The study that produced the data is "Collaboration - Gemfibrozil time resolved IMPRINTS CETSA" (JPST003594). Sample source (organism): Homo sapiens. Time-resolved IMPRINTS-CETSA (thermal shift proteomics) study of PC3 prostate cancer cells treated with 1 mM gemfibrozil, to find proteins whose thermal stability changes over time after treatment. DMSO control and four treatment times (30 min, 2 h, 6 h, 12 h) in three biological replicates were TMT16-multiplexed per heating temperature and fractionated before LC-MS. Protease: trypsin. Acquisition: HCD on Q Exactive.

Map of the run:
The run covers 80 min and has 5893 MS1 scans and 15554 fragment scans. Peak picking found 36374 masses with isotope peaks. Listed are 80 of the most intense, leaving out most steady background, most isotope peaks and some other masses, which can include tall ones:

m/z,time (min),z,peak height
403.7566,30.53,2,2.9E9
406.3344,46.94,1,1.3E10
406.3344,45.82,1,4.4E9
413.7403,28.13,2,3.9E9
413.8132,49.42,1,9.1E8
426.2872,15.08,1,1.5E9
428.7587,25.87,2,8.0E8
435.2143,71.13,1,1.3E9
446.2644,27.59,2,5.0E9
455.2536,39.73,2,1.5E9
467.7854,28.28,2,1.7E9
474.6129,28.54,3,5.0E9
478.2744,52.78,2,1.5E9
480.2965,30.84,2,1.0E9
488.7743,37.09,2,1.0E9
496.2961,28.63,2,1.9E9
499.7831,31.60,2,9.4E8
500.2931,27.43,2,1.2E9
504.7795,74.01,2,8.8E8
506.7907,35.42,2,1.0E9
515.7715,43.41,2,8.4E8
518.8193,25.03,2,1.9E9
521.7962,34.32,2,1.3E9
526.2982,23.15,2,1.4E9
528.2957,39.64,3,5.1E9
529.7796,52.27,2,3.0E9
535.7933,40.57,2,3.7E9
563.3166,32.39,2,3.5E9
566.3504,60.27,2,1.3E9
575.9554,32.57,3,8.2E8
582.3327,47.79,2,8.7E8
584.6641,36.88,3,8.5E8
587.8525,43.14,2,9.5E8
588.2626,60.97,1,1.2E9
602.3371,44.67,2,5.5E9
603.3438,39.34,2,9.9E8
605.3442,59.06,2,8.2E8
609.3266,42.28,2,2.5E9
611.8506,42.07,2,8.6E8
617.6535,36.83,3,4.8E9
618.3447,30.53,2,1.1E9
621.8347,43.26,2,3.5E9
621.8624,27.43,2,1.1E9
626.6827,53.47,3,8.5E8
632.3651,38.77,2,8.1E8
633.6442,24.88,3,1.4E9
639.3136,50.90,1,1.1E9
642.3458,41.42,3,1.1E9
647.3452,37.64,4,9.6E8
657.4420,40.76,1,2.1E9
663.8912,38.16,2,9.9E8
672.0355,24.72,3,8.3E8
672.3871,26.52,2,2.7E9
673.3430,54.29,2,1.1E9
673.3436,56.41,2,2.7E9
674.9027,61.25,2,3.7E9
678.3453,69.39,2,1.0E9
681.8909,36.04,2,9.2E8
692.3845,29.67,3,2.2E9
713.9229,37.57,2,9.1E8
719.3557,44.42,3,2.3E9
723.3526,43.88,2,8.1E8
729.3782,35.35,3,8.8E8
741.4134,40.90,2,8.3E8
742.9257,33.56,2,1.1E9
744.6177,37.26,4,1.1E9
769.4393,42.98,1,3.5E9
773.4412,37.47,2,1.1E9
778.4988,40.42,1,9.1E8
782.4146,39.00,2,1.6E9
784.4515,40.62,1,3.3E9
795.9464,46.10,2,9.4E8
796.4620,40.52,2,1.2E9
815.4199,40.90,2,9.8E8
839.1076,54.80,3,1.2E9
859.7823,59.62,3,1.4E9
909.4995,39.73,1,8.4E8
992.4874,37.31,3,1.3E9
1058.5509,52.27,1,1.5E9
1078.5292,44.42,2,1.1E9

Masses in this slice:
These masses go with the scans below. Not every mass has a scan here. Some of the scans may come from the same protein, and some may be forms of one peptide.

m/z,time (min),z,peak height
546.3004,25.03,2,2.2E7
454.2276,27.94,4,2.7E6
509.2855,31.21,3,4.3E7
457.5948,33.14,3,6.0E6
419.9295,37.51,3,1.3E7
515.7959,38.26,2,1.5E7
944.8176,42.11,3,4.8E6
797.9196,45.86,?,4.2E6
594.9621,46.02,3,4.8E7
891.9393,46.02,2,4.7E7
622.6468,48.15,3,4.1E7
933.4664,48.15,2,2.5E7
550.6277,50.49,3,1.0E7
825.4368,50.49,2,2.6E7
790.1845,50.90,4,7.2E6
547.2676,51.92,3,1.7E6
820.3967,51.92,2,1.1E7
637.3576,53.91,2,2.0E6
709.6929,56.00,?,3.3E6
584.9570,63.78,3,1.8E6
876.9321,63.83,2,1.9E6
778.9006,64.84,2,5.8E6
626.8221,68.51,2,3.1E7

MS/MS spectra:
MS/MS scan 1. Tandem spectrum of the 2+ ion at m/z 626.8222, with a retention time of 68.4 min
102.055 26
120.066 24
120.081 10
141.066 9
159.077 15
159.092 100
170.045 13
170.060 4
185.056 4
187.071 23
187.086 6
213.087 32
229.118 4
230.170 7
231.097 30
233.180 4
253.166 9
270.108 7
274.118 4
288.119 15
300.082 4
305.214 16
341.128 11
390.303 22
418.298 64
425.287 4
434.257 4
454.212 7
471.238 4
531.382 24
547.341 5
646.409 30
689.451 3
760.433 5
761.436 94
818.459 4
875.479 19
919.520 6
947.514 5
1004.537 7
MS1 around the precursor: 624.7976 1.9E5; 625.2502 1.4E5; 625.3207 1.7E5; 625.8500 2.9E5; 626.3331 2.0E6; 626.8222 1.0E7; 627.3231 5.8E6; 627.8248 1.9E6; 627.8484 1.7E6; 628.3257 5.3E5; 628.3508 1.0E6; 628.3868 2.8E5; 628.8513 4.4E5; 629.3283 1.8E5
Shortlist: {"(tmtpro)-ILDDWGET": 0.99}
Protein: Mesencephalic astrocyte-derived neurotrophic factor (MANF, P55145)
Fragment matches: 120.066 is y1, 418.298 is b1, 531.382 is b2, 646.409 is b3, 761.436 is b4, 947.514 is b5, 1004.537 is b6, 102.055 is y1-H2O, 231.097 is y2-H2O, 288.119 is y3-H2O, 390.303 is a1, 919.520 is a5, 159.077 is internal GE-CO, 187.071 is internal GE, 229.118 is internal LD, 159.092 is immonium W, 305.214 is intact tag

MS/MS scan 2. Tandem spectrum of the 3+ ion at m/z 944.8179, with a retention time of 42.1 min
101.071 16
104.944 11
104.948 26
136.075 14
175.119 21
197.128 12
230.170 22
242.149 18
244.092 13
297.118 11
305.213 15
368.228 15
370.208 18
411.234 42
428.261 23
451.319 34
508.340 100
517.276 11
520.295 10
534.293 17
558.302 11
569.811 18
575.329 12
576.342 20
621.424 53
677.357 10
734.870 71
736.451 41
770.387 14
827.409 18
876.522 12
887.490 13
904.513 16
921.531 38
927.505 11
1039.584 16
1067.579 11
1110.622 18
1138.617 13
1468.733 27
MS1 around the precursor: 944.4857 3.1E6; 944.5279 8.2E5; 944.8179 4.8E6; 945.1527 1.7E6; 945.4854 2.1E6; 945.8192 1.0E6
Shortlist: {"(tmtpro)-RDSLGAYASQDANEQGQDLGK(tmtpro) picked at isotope +1": 0.98}
Protein: 182 kDa tankyrase-1-binding protein (TNKS1BP1, Q9C0C2)
Fragment matches: 451.319 is y1, 508.340 is y2, 621.424 is y3, 736.451 is y4, 921.531 is y6, 576.342 is b2, 904.513 is b6, 1067.579 is b7, 534.293 is b7^2, 1138.617 is b8, 569.811 is b8^2, 677.357 is b10^2, 1468.733 is b11, 734.870 is b11^2, 770.387 is b12^2, 827.409 is b13^2, 887.490 is b6-NH3, 876.522 is a6, 1039.584 is a7, 1110.622 is a8, 242.149 is internal LGA, 244.092 is internal QD, 101.071 is immonium Q, 136.075 is immonium Y, 305.213 is intact tag

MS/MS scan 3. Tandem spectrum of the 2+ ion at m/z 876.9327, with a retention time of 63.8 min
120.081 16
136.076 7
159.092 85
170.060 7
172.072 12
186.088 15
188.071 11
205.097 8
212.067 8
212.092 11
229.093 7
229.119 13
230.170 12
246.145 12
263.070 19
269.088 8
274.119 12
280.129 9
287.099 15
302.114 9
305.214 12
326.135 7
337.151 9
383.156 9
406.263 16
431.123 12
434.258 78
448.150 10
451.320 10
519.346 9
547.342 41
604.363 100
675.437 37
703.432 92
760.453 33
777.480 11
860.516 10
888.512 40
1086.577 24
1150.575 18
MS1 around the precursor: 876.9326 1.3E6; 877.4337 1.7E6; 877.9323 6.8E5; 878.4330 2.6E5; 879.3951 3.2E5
Shortlist: {"(tmtpro)-ELGVGQM(ox)DWGNNL": 0.99}
Protein: 182 kDa tankyrase-1-binding protein (TNKS1BP1, Q9C0C2)
Fragment matches: 246.145 is y2, 434.258 is b1, 547.342 is b2, 604.363 is b3, 703.432 is b4, 760.453 is b5, 888.512 is b6, 1150.575 is b8, 229.119 is y2-NH3, 1086.577 is b8-CH4SO, 406.263 is a1, 519.346 is a2, 675.437 is a4, 860.516 is a6, 172.072 is internal GN, 186.088 is internal GQ, 229.093 is internal NN, 263.070 is internal M(ox)D, 274.119 is internal DW-CO, 302.114 is internal DW, 448.150 is internal GQM(ox)D, 159.092 is immonium W, 305.214 is intact tag

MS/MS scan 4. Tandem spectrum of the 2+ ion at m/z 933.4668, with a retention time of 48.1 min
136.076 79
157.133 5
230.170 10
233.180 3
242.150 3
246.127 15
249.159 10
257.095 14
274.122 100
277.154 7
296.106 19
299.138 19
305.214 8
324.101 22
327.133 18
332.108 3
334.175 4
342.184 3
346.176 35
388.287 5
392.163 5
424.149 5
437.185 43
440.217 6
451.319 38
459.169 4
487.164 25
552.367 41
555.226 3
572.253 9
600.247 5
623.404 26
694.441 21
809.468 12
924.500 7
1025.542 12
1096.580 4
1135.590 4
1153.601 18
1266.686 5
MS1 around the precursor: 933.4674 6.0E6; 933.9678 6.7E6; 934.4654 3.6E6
Shortlist: {"LC(cam)YYIGATDDAATK(tmtpro)": 0.99}
Protein: Mesencephalic astrocyte-derived neurotrophic factor (MANF, P55145)
Fragment matches: 451.319 is y1, 552.367 is y2, 623.404 is y3, 694.441 is y4, 809.468 is y5, 924.500 is y6, 1025.542 is y7, 1096.580 is y8, 1153.601 is y9, 1266.686 is y10, 274.122 is b2, 437.185 is b3, 600.247 is b4, 1135.590 is y9-H2O, 246.127 is a2, 572.253 is a4, 242.150 is internal IGA, 249.159 is internal YI-CO, 277.154 is internal YI, 296.106 is internal C(cam)Y-CO, 299.138 is internal YY-CO, 324.101 is internal C(cam)Y, 327.133 is internal YY, 332.108 is internal TDD, 334.175 is internal YIG, 440.217 is internal YYI, 487.164 is internal C(cam)YY, 136.076 is immonium Y, 305.214 is intact tag

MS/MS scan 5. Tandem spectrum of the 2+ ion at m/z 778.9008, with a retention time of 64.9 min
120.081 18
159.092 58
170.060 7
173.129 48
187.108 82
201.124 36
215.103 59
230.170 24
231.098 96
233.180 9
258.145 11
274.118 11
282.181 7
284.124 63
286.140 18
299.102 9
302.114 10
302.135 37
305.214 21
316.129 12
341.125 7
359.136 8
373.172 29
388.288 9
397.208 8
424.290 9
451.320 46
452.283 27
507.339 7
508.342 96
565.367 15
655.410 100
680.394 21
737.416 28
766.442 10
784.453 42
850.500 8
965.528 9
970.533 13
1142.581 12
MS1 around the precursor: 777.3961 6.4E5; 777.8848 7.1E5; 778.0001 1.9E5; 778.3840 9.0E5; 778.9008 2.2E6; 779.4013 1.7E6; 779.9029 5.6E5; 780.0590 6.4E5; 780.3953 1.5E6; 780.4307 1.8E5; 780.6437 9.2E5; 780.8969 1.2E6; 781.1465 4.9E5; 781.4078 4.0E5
Shortlist: {"DVSLGDWEFGK(tmtpro)": 0.99}
Protein: 182 kDa tankyrase-1-binding protein (TNKS1BP1, Q9C0C2)
Fragment matches: 451.320 is y1, 508.342 is y2, 655.410 is y3, 784.453 is y4, 970.533 is y5, 1142.581 is y7, 215.103 is b2, 302.135 is b3, 766.442 is y4-H2O, 284.124 is b3-H2O, 397.208 is b4-H2O, 187.108 is a2, 173.129 is internal SL-CO, 201.124 is internal SL, 258.145 is internal SLG, 274.118 is internal DW-CO, 286.140 is internal LGD, 302.114 is internal DW, 316.129 is internal WE, 359.136 is internal GDW, 373.172 is internal SLGD, 120.081 is immonium F, 159.092 is immonium W, 305.214 is intact tag

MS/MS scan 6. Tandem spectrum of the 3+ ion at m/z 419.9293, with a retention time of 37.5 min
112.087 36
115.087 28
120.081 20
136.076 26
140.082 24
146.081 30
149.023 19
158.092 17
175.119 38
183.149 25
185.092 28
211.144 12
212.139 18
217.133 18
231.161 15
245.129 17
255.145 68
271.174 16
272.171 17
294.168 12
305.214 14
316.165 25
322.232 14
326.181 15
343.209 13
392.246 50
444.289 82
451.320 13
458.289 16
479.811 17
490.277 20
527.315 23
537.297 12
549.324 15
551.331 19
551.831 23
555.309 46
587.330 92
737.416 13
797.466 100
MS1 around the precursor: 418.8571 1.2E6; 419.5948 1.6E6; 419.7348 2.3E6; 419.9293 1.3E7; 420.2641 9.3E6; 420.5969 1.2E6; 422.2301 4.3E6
Shortlist: {"(tmtpro)-RPLPFAPR": 0.99}
Protein: 182 kDa tankyrase-1-binding protein (TNKS1BP1, Q9C0C2)
Fragment matches: 175.119 is y1, 272.171 is y2, 343.209 is y3, 490.277 is y4, 587.330 is y5, 294.168 is y5^2, 797.466 is y7, 231.161 is b1^2, 458.289 is b5^2, 158.092 is y1-NH3, 255.145 is y2-NH3, 326.181 is y3-NH3, 271.174 is b2-NH3^2, 183.149 is internal PL-CO, 211.144 is internal PL, 217.133 is internal PF-CO, 245.129 is internal PF, 316.165 is internal PFA, 112.087 is immonium R-NH3, 120.081 is immonium F, 305.214 is intact tag

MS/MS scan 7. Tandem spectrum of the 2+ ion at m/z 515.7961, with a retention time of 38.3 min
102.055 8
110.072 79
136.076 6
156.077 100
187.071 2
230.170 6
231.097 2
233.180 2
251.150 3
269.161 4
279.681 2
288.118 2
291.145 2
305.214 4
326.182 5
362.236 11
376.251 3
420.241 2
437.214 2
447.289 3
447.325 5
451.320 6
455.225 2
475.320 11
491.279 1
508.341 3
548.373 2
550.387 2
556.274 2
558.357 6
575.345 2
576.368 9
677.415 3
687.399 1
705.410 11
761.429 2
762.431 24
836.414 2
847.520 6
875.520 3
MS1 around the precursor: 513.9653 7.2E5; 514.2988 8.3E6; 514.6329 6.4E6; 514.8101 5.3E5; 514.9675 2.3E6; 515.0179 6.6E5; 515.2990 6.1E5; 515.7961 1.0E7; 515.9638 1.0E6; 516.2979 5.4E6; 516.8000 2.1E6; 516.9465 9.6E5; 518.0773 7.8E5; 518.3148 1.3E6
Shortlist: {"(tmtpro)-GLTEGLH": 0.99}
Protein: Superoxide dismutase [Cu-Zn] (SOD1, P00441)
Fragment matches: 156.077 is y1, 269.161 is y2, 326.182 is y3, 455.225 is y4, 556.274 is y5, 362.236 is b1, 475.320 is b2, 576.368 is b3, 705.410 is b4, 762.431 is b5, 875.520 is b6, 251.150 is y2-H2O, 437.214 is y4-H2O, 558.357 is b3-H2O, 687.399 is b4-H2O, 447.325 is a2, 548.373 is a3, 677.415 is a4, 847.520 is a6, 187.071 is internal EG, 231.097 is internal TE, 288.118 is internal TEG, 102.055 is immonium E, 110.072 is immonium H, 305.214 is intact tag

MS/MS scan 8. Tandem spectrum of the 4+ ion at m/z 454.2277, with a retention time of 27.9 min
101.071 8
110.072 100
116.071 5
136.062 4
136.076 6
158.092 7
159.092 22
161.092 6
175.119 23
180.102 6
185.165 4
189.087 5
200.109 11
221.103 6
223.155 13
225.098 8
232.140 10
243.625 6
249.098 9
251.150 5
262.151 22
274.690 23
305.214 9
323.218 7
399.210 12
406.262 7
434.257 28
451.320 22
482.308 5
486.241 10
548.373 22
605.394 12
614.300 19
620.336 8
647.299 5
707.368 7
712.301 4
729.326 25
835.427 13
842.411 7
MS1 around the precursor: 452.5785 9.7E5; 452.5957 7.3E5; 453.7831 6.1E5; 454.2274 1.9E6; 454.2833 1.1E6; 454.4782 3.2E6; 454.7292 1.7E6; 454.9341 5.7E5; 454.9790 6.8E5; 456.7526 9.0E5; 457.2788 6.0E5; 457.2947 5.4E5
Shortlist: {"(tmtpro)-EWSQHIN(deam)GASHSR": 0.99}
Protein: Matrin-3 (MATR3, P43243)
Fragment matches: 175.119 is y1, 262.151 is y2, 399.210 is y3, 200.109 is y3^2, 486.241 is y4, 243.625 is y4^2, 614.300 is y6, 729.326 is y7, 842.411 is y8, 434.257 is b1, 620.336 is b2, 707.368 is b3, 835.427 is b4, 158.092 is y1-NH3, 712.301 is y7-NH3, 406.262 is a1, 223.155 is internal HI-CO, 225.098 is internal SH, 251.150 is internal HI, 101.071 is immonium Q, 110.072 is immonium H, 159.092 is immonium W, 305.214 is intact tag

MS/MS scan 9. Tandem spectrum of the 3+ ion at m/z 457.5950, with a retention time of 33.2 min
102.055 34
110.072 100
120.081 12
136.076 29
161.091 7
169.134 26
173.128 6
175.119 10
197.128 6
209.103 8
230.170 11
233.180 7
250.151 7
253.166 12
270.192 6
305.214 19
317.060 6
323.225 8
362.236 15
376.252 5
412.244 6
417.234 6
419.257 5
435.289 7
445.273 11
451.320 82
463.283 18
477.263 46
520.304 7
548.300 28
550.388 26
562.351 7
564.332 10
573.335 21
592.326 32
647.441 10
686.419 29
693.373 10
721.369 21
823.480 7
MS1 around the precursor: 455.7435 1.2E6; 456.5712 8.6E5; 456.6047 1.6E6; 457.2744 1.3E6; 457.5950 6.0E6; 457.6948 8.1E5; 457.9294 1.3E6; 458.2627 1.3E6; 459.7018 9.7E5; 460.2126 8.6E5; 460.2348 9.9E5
Shortlist: {"(tmtpro)-GDAHLRPTSL": 0.99}
Protein: 182 kDa tankyrase-1-binding protein (TNKS1BP1, Q9C0C2)
Fragment matches: 417.234 is y4, 573.335 is y5, 686.419 is y6, 823.480 is y7, 412.244 is y7^2, 362.236 is b1, 477.263 is b2, 548.300 is b3, 520.304 is a3, 110.072 is immonium H, 305.214 is intact tag

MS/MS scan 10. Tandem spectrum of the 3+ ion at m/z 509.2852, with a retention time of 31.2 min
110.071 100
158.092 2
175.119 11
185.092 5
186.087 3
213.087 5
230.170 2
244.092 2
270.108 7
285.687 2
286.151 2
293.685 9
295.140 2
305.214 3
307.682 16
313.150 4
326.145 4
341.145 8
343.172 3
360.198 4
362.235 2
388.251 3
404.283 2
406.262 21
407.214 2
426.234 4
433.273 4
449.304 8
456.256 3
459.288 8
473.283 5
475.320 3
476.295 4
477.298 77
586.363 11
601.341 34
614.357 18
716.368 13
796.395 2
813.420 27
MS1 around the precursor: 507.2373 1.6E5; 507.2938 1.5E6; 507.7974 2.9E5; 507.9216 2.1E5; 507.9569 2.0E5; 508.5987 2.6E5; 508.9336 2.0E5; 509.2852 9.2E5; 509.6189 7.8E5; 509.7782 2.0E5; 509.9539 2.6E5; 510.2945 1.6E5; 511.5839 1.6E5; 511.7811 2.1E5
Shortlist: {"(tmtpro)-TAHVPDGALGQR": 0.99}
Protein: 182 kDa tankyrase-1-binding protein (TNKS1BP1, Q9C0C2)
Fragment matches: 175.119 is y1, 360.198 is y3, 473.283 is y4, 601.341 is y6, 716.368 is y7, 813.420 is y8, 407.214 is y8^2, 406.262 is b1, 477.298 is b2, 614.357 is b3, 307.682 is b3^2, 158.092 is y1-NH3, 286.151 is y2-NH3, 343.172 is y3-NH3, 456.256 is y4-NH3, 796.395 is y8-NH3, 459.288 is b2-H2O, 449.304 is a2, 586.363 is a3, 185.092 is internal PD-CO, 186.087 is internal GQ, 213.087 is internal PD, 244.092 is internal DGA, 270.108 is internal PDG, 341.145 is internal PDGA, 110.071 is immonium H, 305.214 is intact tag

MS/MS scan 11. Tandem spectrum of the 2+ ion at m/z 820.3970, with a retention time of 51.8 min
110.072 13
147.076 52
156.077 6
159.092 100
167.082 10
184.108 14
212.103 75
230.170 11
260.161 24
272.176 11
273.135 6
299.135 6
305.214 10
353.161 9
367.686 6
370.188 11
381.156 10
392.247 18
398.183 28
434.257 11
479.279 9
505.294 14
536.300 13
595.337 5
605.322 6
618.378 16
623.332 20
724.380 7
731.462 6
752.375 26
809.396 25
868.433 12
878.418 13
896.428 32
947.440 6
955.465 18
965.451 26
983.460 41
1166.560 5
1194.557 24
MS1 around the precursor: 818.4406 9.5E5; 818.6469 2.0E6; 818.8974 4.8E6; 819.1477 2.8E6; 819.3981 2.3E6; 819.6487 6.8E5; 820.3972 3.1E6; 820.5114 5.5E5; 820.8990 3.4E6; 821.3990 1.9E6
Shortlist: {"(tmtpro)-SSGSEGSSPNWLQ": 0.99}
Protein: 182 kDa tankyrase-1-binding protein (TNKS1BP1, Q9C0C2)
Fragment matches: 147.076 is y1, 260.161 is y2, 392.247 is b1, 479.279 is b2, 536.300 is b3, 623.332 is b4, 752.375 is b5, 809.396 is b6, 896.428 is b7, 983.460 is b8, 1194.557 is b10, 605.322 is b4-H2O, 878.418 is b7-H2O, 965.451 is b8-H2O, 595.337 is a4, 724.380 is a5, 868.433 is a7, 955.465 is a8, 1166.560 is a10, 184.108 is internal PN-CO, 212.103 is internal PN, 299.135 is internal SPN, 398.183 is internal PNW, 159.092 is immonium W, 305.214 is intact tag

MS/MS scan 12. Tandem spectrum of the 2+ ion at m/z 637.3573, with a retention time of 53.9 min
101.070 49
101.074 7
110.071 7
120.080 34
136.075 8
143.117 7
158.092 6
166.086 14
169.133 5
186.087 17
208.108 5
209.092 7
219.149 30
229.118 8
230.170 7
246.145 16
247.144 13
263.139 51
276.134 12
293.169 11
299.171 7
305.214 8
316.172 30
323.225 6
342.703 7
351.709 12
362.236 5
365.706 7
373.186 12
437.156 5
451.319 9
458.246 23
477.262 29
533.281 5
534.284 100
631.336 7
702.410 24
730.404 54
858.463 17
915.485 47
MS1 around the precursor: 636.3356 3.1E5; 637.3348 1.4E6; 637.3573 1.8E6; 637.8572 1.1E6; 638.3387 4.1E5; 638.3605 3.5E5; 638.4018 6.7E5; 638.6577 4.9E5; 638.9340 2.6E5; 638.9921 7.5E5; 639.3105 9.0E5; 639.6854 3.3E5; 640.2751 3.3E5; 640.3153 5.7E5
Shortlist: {"(tmtpro)-GDGPVQGIIN": 0.99}
Protein: Superoxide dismutase [Cu-Zn] (SOD1, P00441)
Fragment matches: 246.145 is y2, 362.236 is b1, 477.262 is b2, 534.284 is b3, 631.336 is b4, 730.404 is b5, 858.463 is b6, 915.485 is b7, 229.118 is y2-NH3, 702.410 is a5, 299.171 is internal QGI, 101.070 is immonium Q, 305.214 is intact tag

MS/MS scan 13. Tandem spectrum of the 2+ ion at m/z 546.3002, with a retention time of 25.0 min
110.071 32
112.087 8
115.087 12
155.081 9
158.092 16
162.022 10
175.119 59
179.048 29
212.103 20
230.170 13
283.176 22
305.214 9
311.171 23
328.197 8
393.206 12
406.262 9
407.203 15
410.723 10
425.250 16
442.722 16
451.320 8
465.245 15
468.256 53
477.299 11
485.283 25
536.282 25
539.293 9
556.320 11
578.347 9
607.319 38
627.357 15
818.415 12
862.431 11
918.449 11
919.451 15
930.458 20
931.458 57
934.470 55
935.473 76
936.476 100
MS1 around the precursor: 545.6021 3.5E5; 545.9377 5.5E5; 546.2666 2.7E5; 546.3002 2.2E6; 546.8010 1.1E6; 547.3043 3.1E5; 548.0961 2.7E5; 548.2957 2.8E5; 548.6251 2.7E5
Shortlist: {"(tmtpro)-C(cam)AAPGGVR": 0.99}
Protein: 182 kDa tankyrase-1-binding protein (TNKS1BP1, Q9C0C2)
Fragment matches: 175.119 is y1, 485.283 is y5, 556.320 is y6, 627.357 is y7, 465.245 is b1, 536.282 is b2, 607.319 is b3, 818.415 is b6, 158.092 is y1-NH3, 468.256 is y5-NH3, 539.293 is y6-NH3, 212.103 is internal PGG, 311.171 is internal PGGV, 112.087 is immonium R-NH3, 305.214 is intact tag

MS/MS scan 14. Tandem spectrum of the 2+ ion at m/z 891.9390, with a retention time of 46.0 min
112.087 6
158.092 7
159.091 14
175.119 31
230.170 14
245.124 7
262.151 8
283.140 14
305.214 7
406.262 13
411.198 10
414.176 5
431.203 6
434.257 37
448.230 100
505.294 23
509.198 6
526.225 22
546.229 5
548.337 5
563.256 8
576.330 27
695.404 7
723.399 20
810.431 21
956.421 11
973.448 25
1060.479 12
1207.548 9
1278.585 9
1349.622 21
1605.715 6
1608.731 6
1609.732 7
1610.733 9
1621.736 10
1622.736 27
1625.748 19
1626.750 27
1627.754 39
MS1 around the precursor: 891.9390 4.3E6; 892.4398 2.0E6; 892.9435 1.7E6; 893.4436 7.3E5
Shortlist: {"(tmtpro)-EAAFSPGQQDWSR": 0.99}
Protein: 182 kDa tankyrase-1-binding protein (TNKS1BP1, Q9C0C2)
Fragment matches: 175.119 is y1, 262.151 is y2, 448.230 is y3, 563.256 is y4, 973.448 is y8, 1060.479 is y9, 1207.548 is y10, 1278.585 is y11, 1349.622 is y12, 434.257 is b1, 505.294 is b2, 576.330 is b3, 723.399 is b4, 810.431 is b5, 158.092 is y1-NH3, 245.124 is y2-NH3, 431.203 is y3-NH3, 546.229 is y4-NH3, 956.421 is y8-NH3, 406.262 is a1, 548.337 is a3, 695.404 is a4, 283.140 is internal PGQ, 411.198 is internal PGQQ, 526.225 is internal PGQQD, 112.087 is immonium R-NH3, 159.091 is immonium W, 305.214 is intact tag

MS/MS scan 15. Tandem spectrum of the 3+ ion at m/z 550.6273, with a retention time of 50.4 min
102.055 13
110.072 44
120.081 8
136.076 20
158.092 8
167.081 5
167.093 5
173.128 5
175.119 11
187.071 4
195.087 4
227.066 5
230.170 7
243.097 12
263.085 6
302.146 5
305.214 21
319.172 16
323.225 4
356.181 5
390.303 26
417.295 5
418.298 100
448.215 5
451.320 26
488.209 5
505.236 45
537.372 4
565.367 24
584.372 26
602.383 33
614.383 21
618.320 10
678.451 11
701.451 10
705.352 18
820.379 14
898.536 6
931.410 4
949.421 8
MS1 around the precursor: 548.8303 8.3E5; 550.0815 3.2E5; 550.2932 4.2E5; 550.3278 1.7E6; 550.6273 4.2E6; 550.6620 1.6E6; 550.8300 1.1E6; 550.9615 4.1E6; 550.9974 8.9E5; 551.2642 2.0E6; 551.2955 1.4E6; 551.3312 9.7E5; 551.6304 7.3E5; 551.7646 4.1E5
Shortlist: {"(tmtpro)-IPSVEDSLGEGSR": 0.99}
Protein: 182 kDa tankyrase-1-binding protein (TNKS1BP1, Q9C0C2)
Fragment matches: 175.119 is y1, 319.172 is y3, 448.215 is y4, 505.236 is y5, 618.320 is y6, 705.352 is y7, 820.379 is y8, 949.421 is y9, 418.298 is b1, 602.383 is b3, 701.451 is b4, 158.092 is y1-NH3, 302.146 is y3-NH3, 488.209 is y5-NH3, 931.410 is y9-H2O, 584.372 is b3-H2O, 390.303 is a1, 187.071 is internal GE, 102.055 is immonium E, 305.214 is intact tag

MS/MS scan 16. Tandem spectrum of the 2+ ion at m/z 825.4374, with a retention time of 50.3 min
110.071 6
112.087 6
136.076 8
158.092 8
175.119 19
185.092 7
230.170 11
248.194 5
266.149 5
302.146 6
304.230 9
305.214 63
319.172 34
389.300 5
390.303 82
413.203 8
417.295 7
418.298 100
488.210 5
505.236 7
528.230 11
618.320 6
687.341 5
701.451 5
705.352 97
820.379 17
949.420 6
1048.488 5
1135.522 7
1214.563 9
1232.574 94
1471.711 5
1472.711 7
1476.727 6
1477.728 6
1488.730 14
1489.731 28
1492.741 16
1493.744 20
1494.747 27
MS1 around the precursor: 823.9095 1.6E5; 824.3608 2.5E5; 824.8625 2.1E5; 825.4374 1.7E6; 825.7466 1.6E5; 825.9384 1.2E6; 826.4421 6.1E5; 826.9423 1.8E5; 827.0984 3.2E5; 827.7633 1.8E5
The same neutral mass as scan 15, in a different charge state and at about the same time. Recurring here: scan 15's b4, y1, y3, y5, y6, y7, y8 and y9.
Shortlist: {"(tmtpro)-IPSVEDSLGEGSR": 0.99}
Protein: 182 kDa tankyrase-1-binding protein (TNKS1BP1, Q9C0C2)
Fragment matches: 175.119 is y1, 319.172 is y3, 505.236 is y5, 618.320 is y6, 705.352 is y7, 820.379 is y8, 949.420 is y9, 1048.488 is y10, 1135.522 is y11, 1232.574 is y12, 418.298 is b1, 701.451 is b4, 158.092 is y1-NH3, 302.146 is y3-NH3, 488.210 is y5-NH3, 687.341 is y7-H2O, 1214.563 is y12-H2O, 390.303 is a1, 185.092 is internal PS, 413.203 is internal PSVE, 528.230 is internal PSVED, 112.087 is immonium R-NH3, 305.214 is intact tag

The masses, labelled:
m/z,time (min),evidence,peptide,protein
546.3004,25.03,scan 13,(tmtpro)-C(cam)AAPGGVR,TNKS1BP1
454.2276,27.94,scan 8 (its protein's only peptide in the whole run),(tmtpro)-EWSQHIN(deam)GASHSR,MATR3 (rests on one peptide)
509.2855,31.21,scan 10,(tmtpro)-TAHVPDGALGQR,TNKS1BP1
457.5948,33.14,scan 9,(tmtpro)-GDAHLRPTSL,TNKS1BP1
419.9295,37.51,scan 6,(tmtpro)-RPLPFAPR,TNKS1BP1
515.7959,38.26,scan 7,(tmtpro)-GLTEGLH,SOD1
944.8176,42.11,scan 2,(tmtpro)-RDSLGAYASQDANEQGQDLGK(tmtpro) picked at isotope +1,TNKS1BP1
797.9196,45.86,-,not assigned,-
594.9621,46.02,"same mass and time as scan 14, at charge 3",(tmtpro)-EAAFSPGQQDWSR,TNKS1BP1
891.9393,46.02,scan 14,(tmtpro)-EAAFSPGQQDWSR,TNKS1BP1
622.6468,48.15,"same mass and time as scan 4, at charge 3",LC(cam)YYIGATDDAATK(tmtpro),MANF
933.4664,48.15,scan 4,LC(cam)YYIGATDDAATK(tmtpro),MANF
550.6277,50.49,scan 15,(tmtpro)-IPSVEDSLGEGSR,TNKS1BP1
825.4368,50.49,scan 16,(tmtpro)-IPSVEDSLGEGSR,TNKS1BP1
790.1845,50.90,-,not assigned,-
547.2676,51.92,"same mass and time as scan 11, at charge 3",(tmtpro)-SSGSEGSSPNWLQ,TNKS1BP1
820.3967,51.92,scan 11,(tmtpro)-SSGSEGSSPNWLQ,TNKS1BP1
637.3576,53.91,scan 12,(tmtpro)-GDGPVQGIIN,SOD1
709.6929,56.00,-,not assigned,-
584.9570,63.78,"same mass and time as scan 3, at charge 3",(tmtpro)-ELGVGQM(ox)DWGNNL,TNKS1BP1
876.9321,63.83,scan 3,(tmtpro)-ELGVGQM(ox)DWGNNL,TNKS1BP1
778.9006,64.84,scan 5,DVSLGDWEFGK(tmtpro),TNKS1BP1
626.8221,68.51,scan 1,(tmtpro)-ILDDWGET,MANF

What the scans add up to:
- Scans 1 and 4: 2 peptides of Mesencephalic astrocyte-derived neurotrophic factor (MANF, P55145). These scans cover residues 74-87 and 143-150 of its 182 residues.
- Scans 2, 3, 5, 6, 9, 10, 11, 13, 14, 15 and 16: 10 peptides of 182 kDa tankyrase-1-binding protein (TNKS1BP1, Q9C0C2). These scans cover residues 95-102, 136-143, 414-423, 880-911, 1002-1014, 1032-1043, 1099-1111, 1303-1315 and 1708-1720 of its 1729 residues.
- Scans 7 and 12: 2 peptides of Superoxide dismutase [Cu-Zn] (SOD1, P00441). These scans cover residues 11-20 and 38-44 of its 154 residues.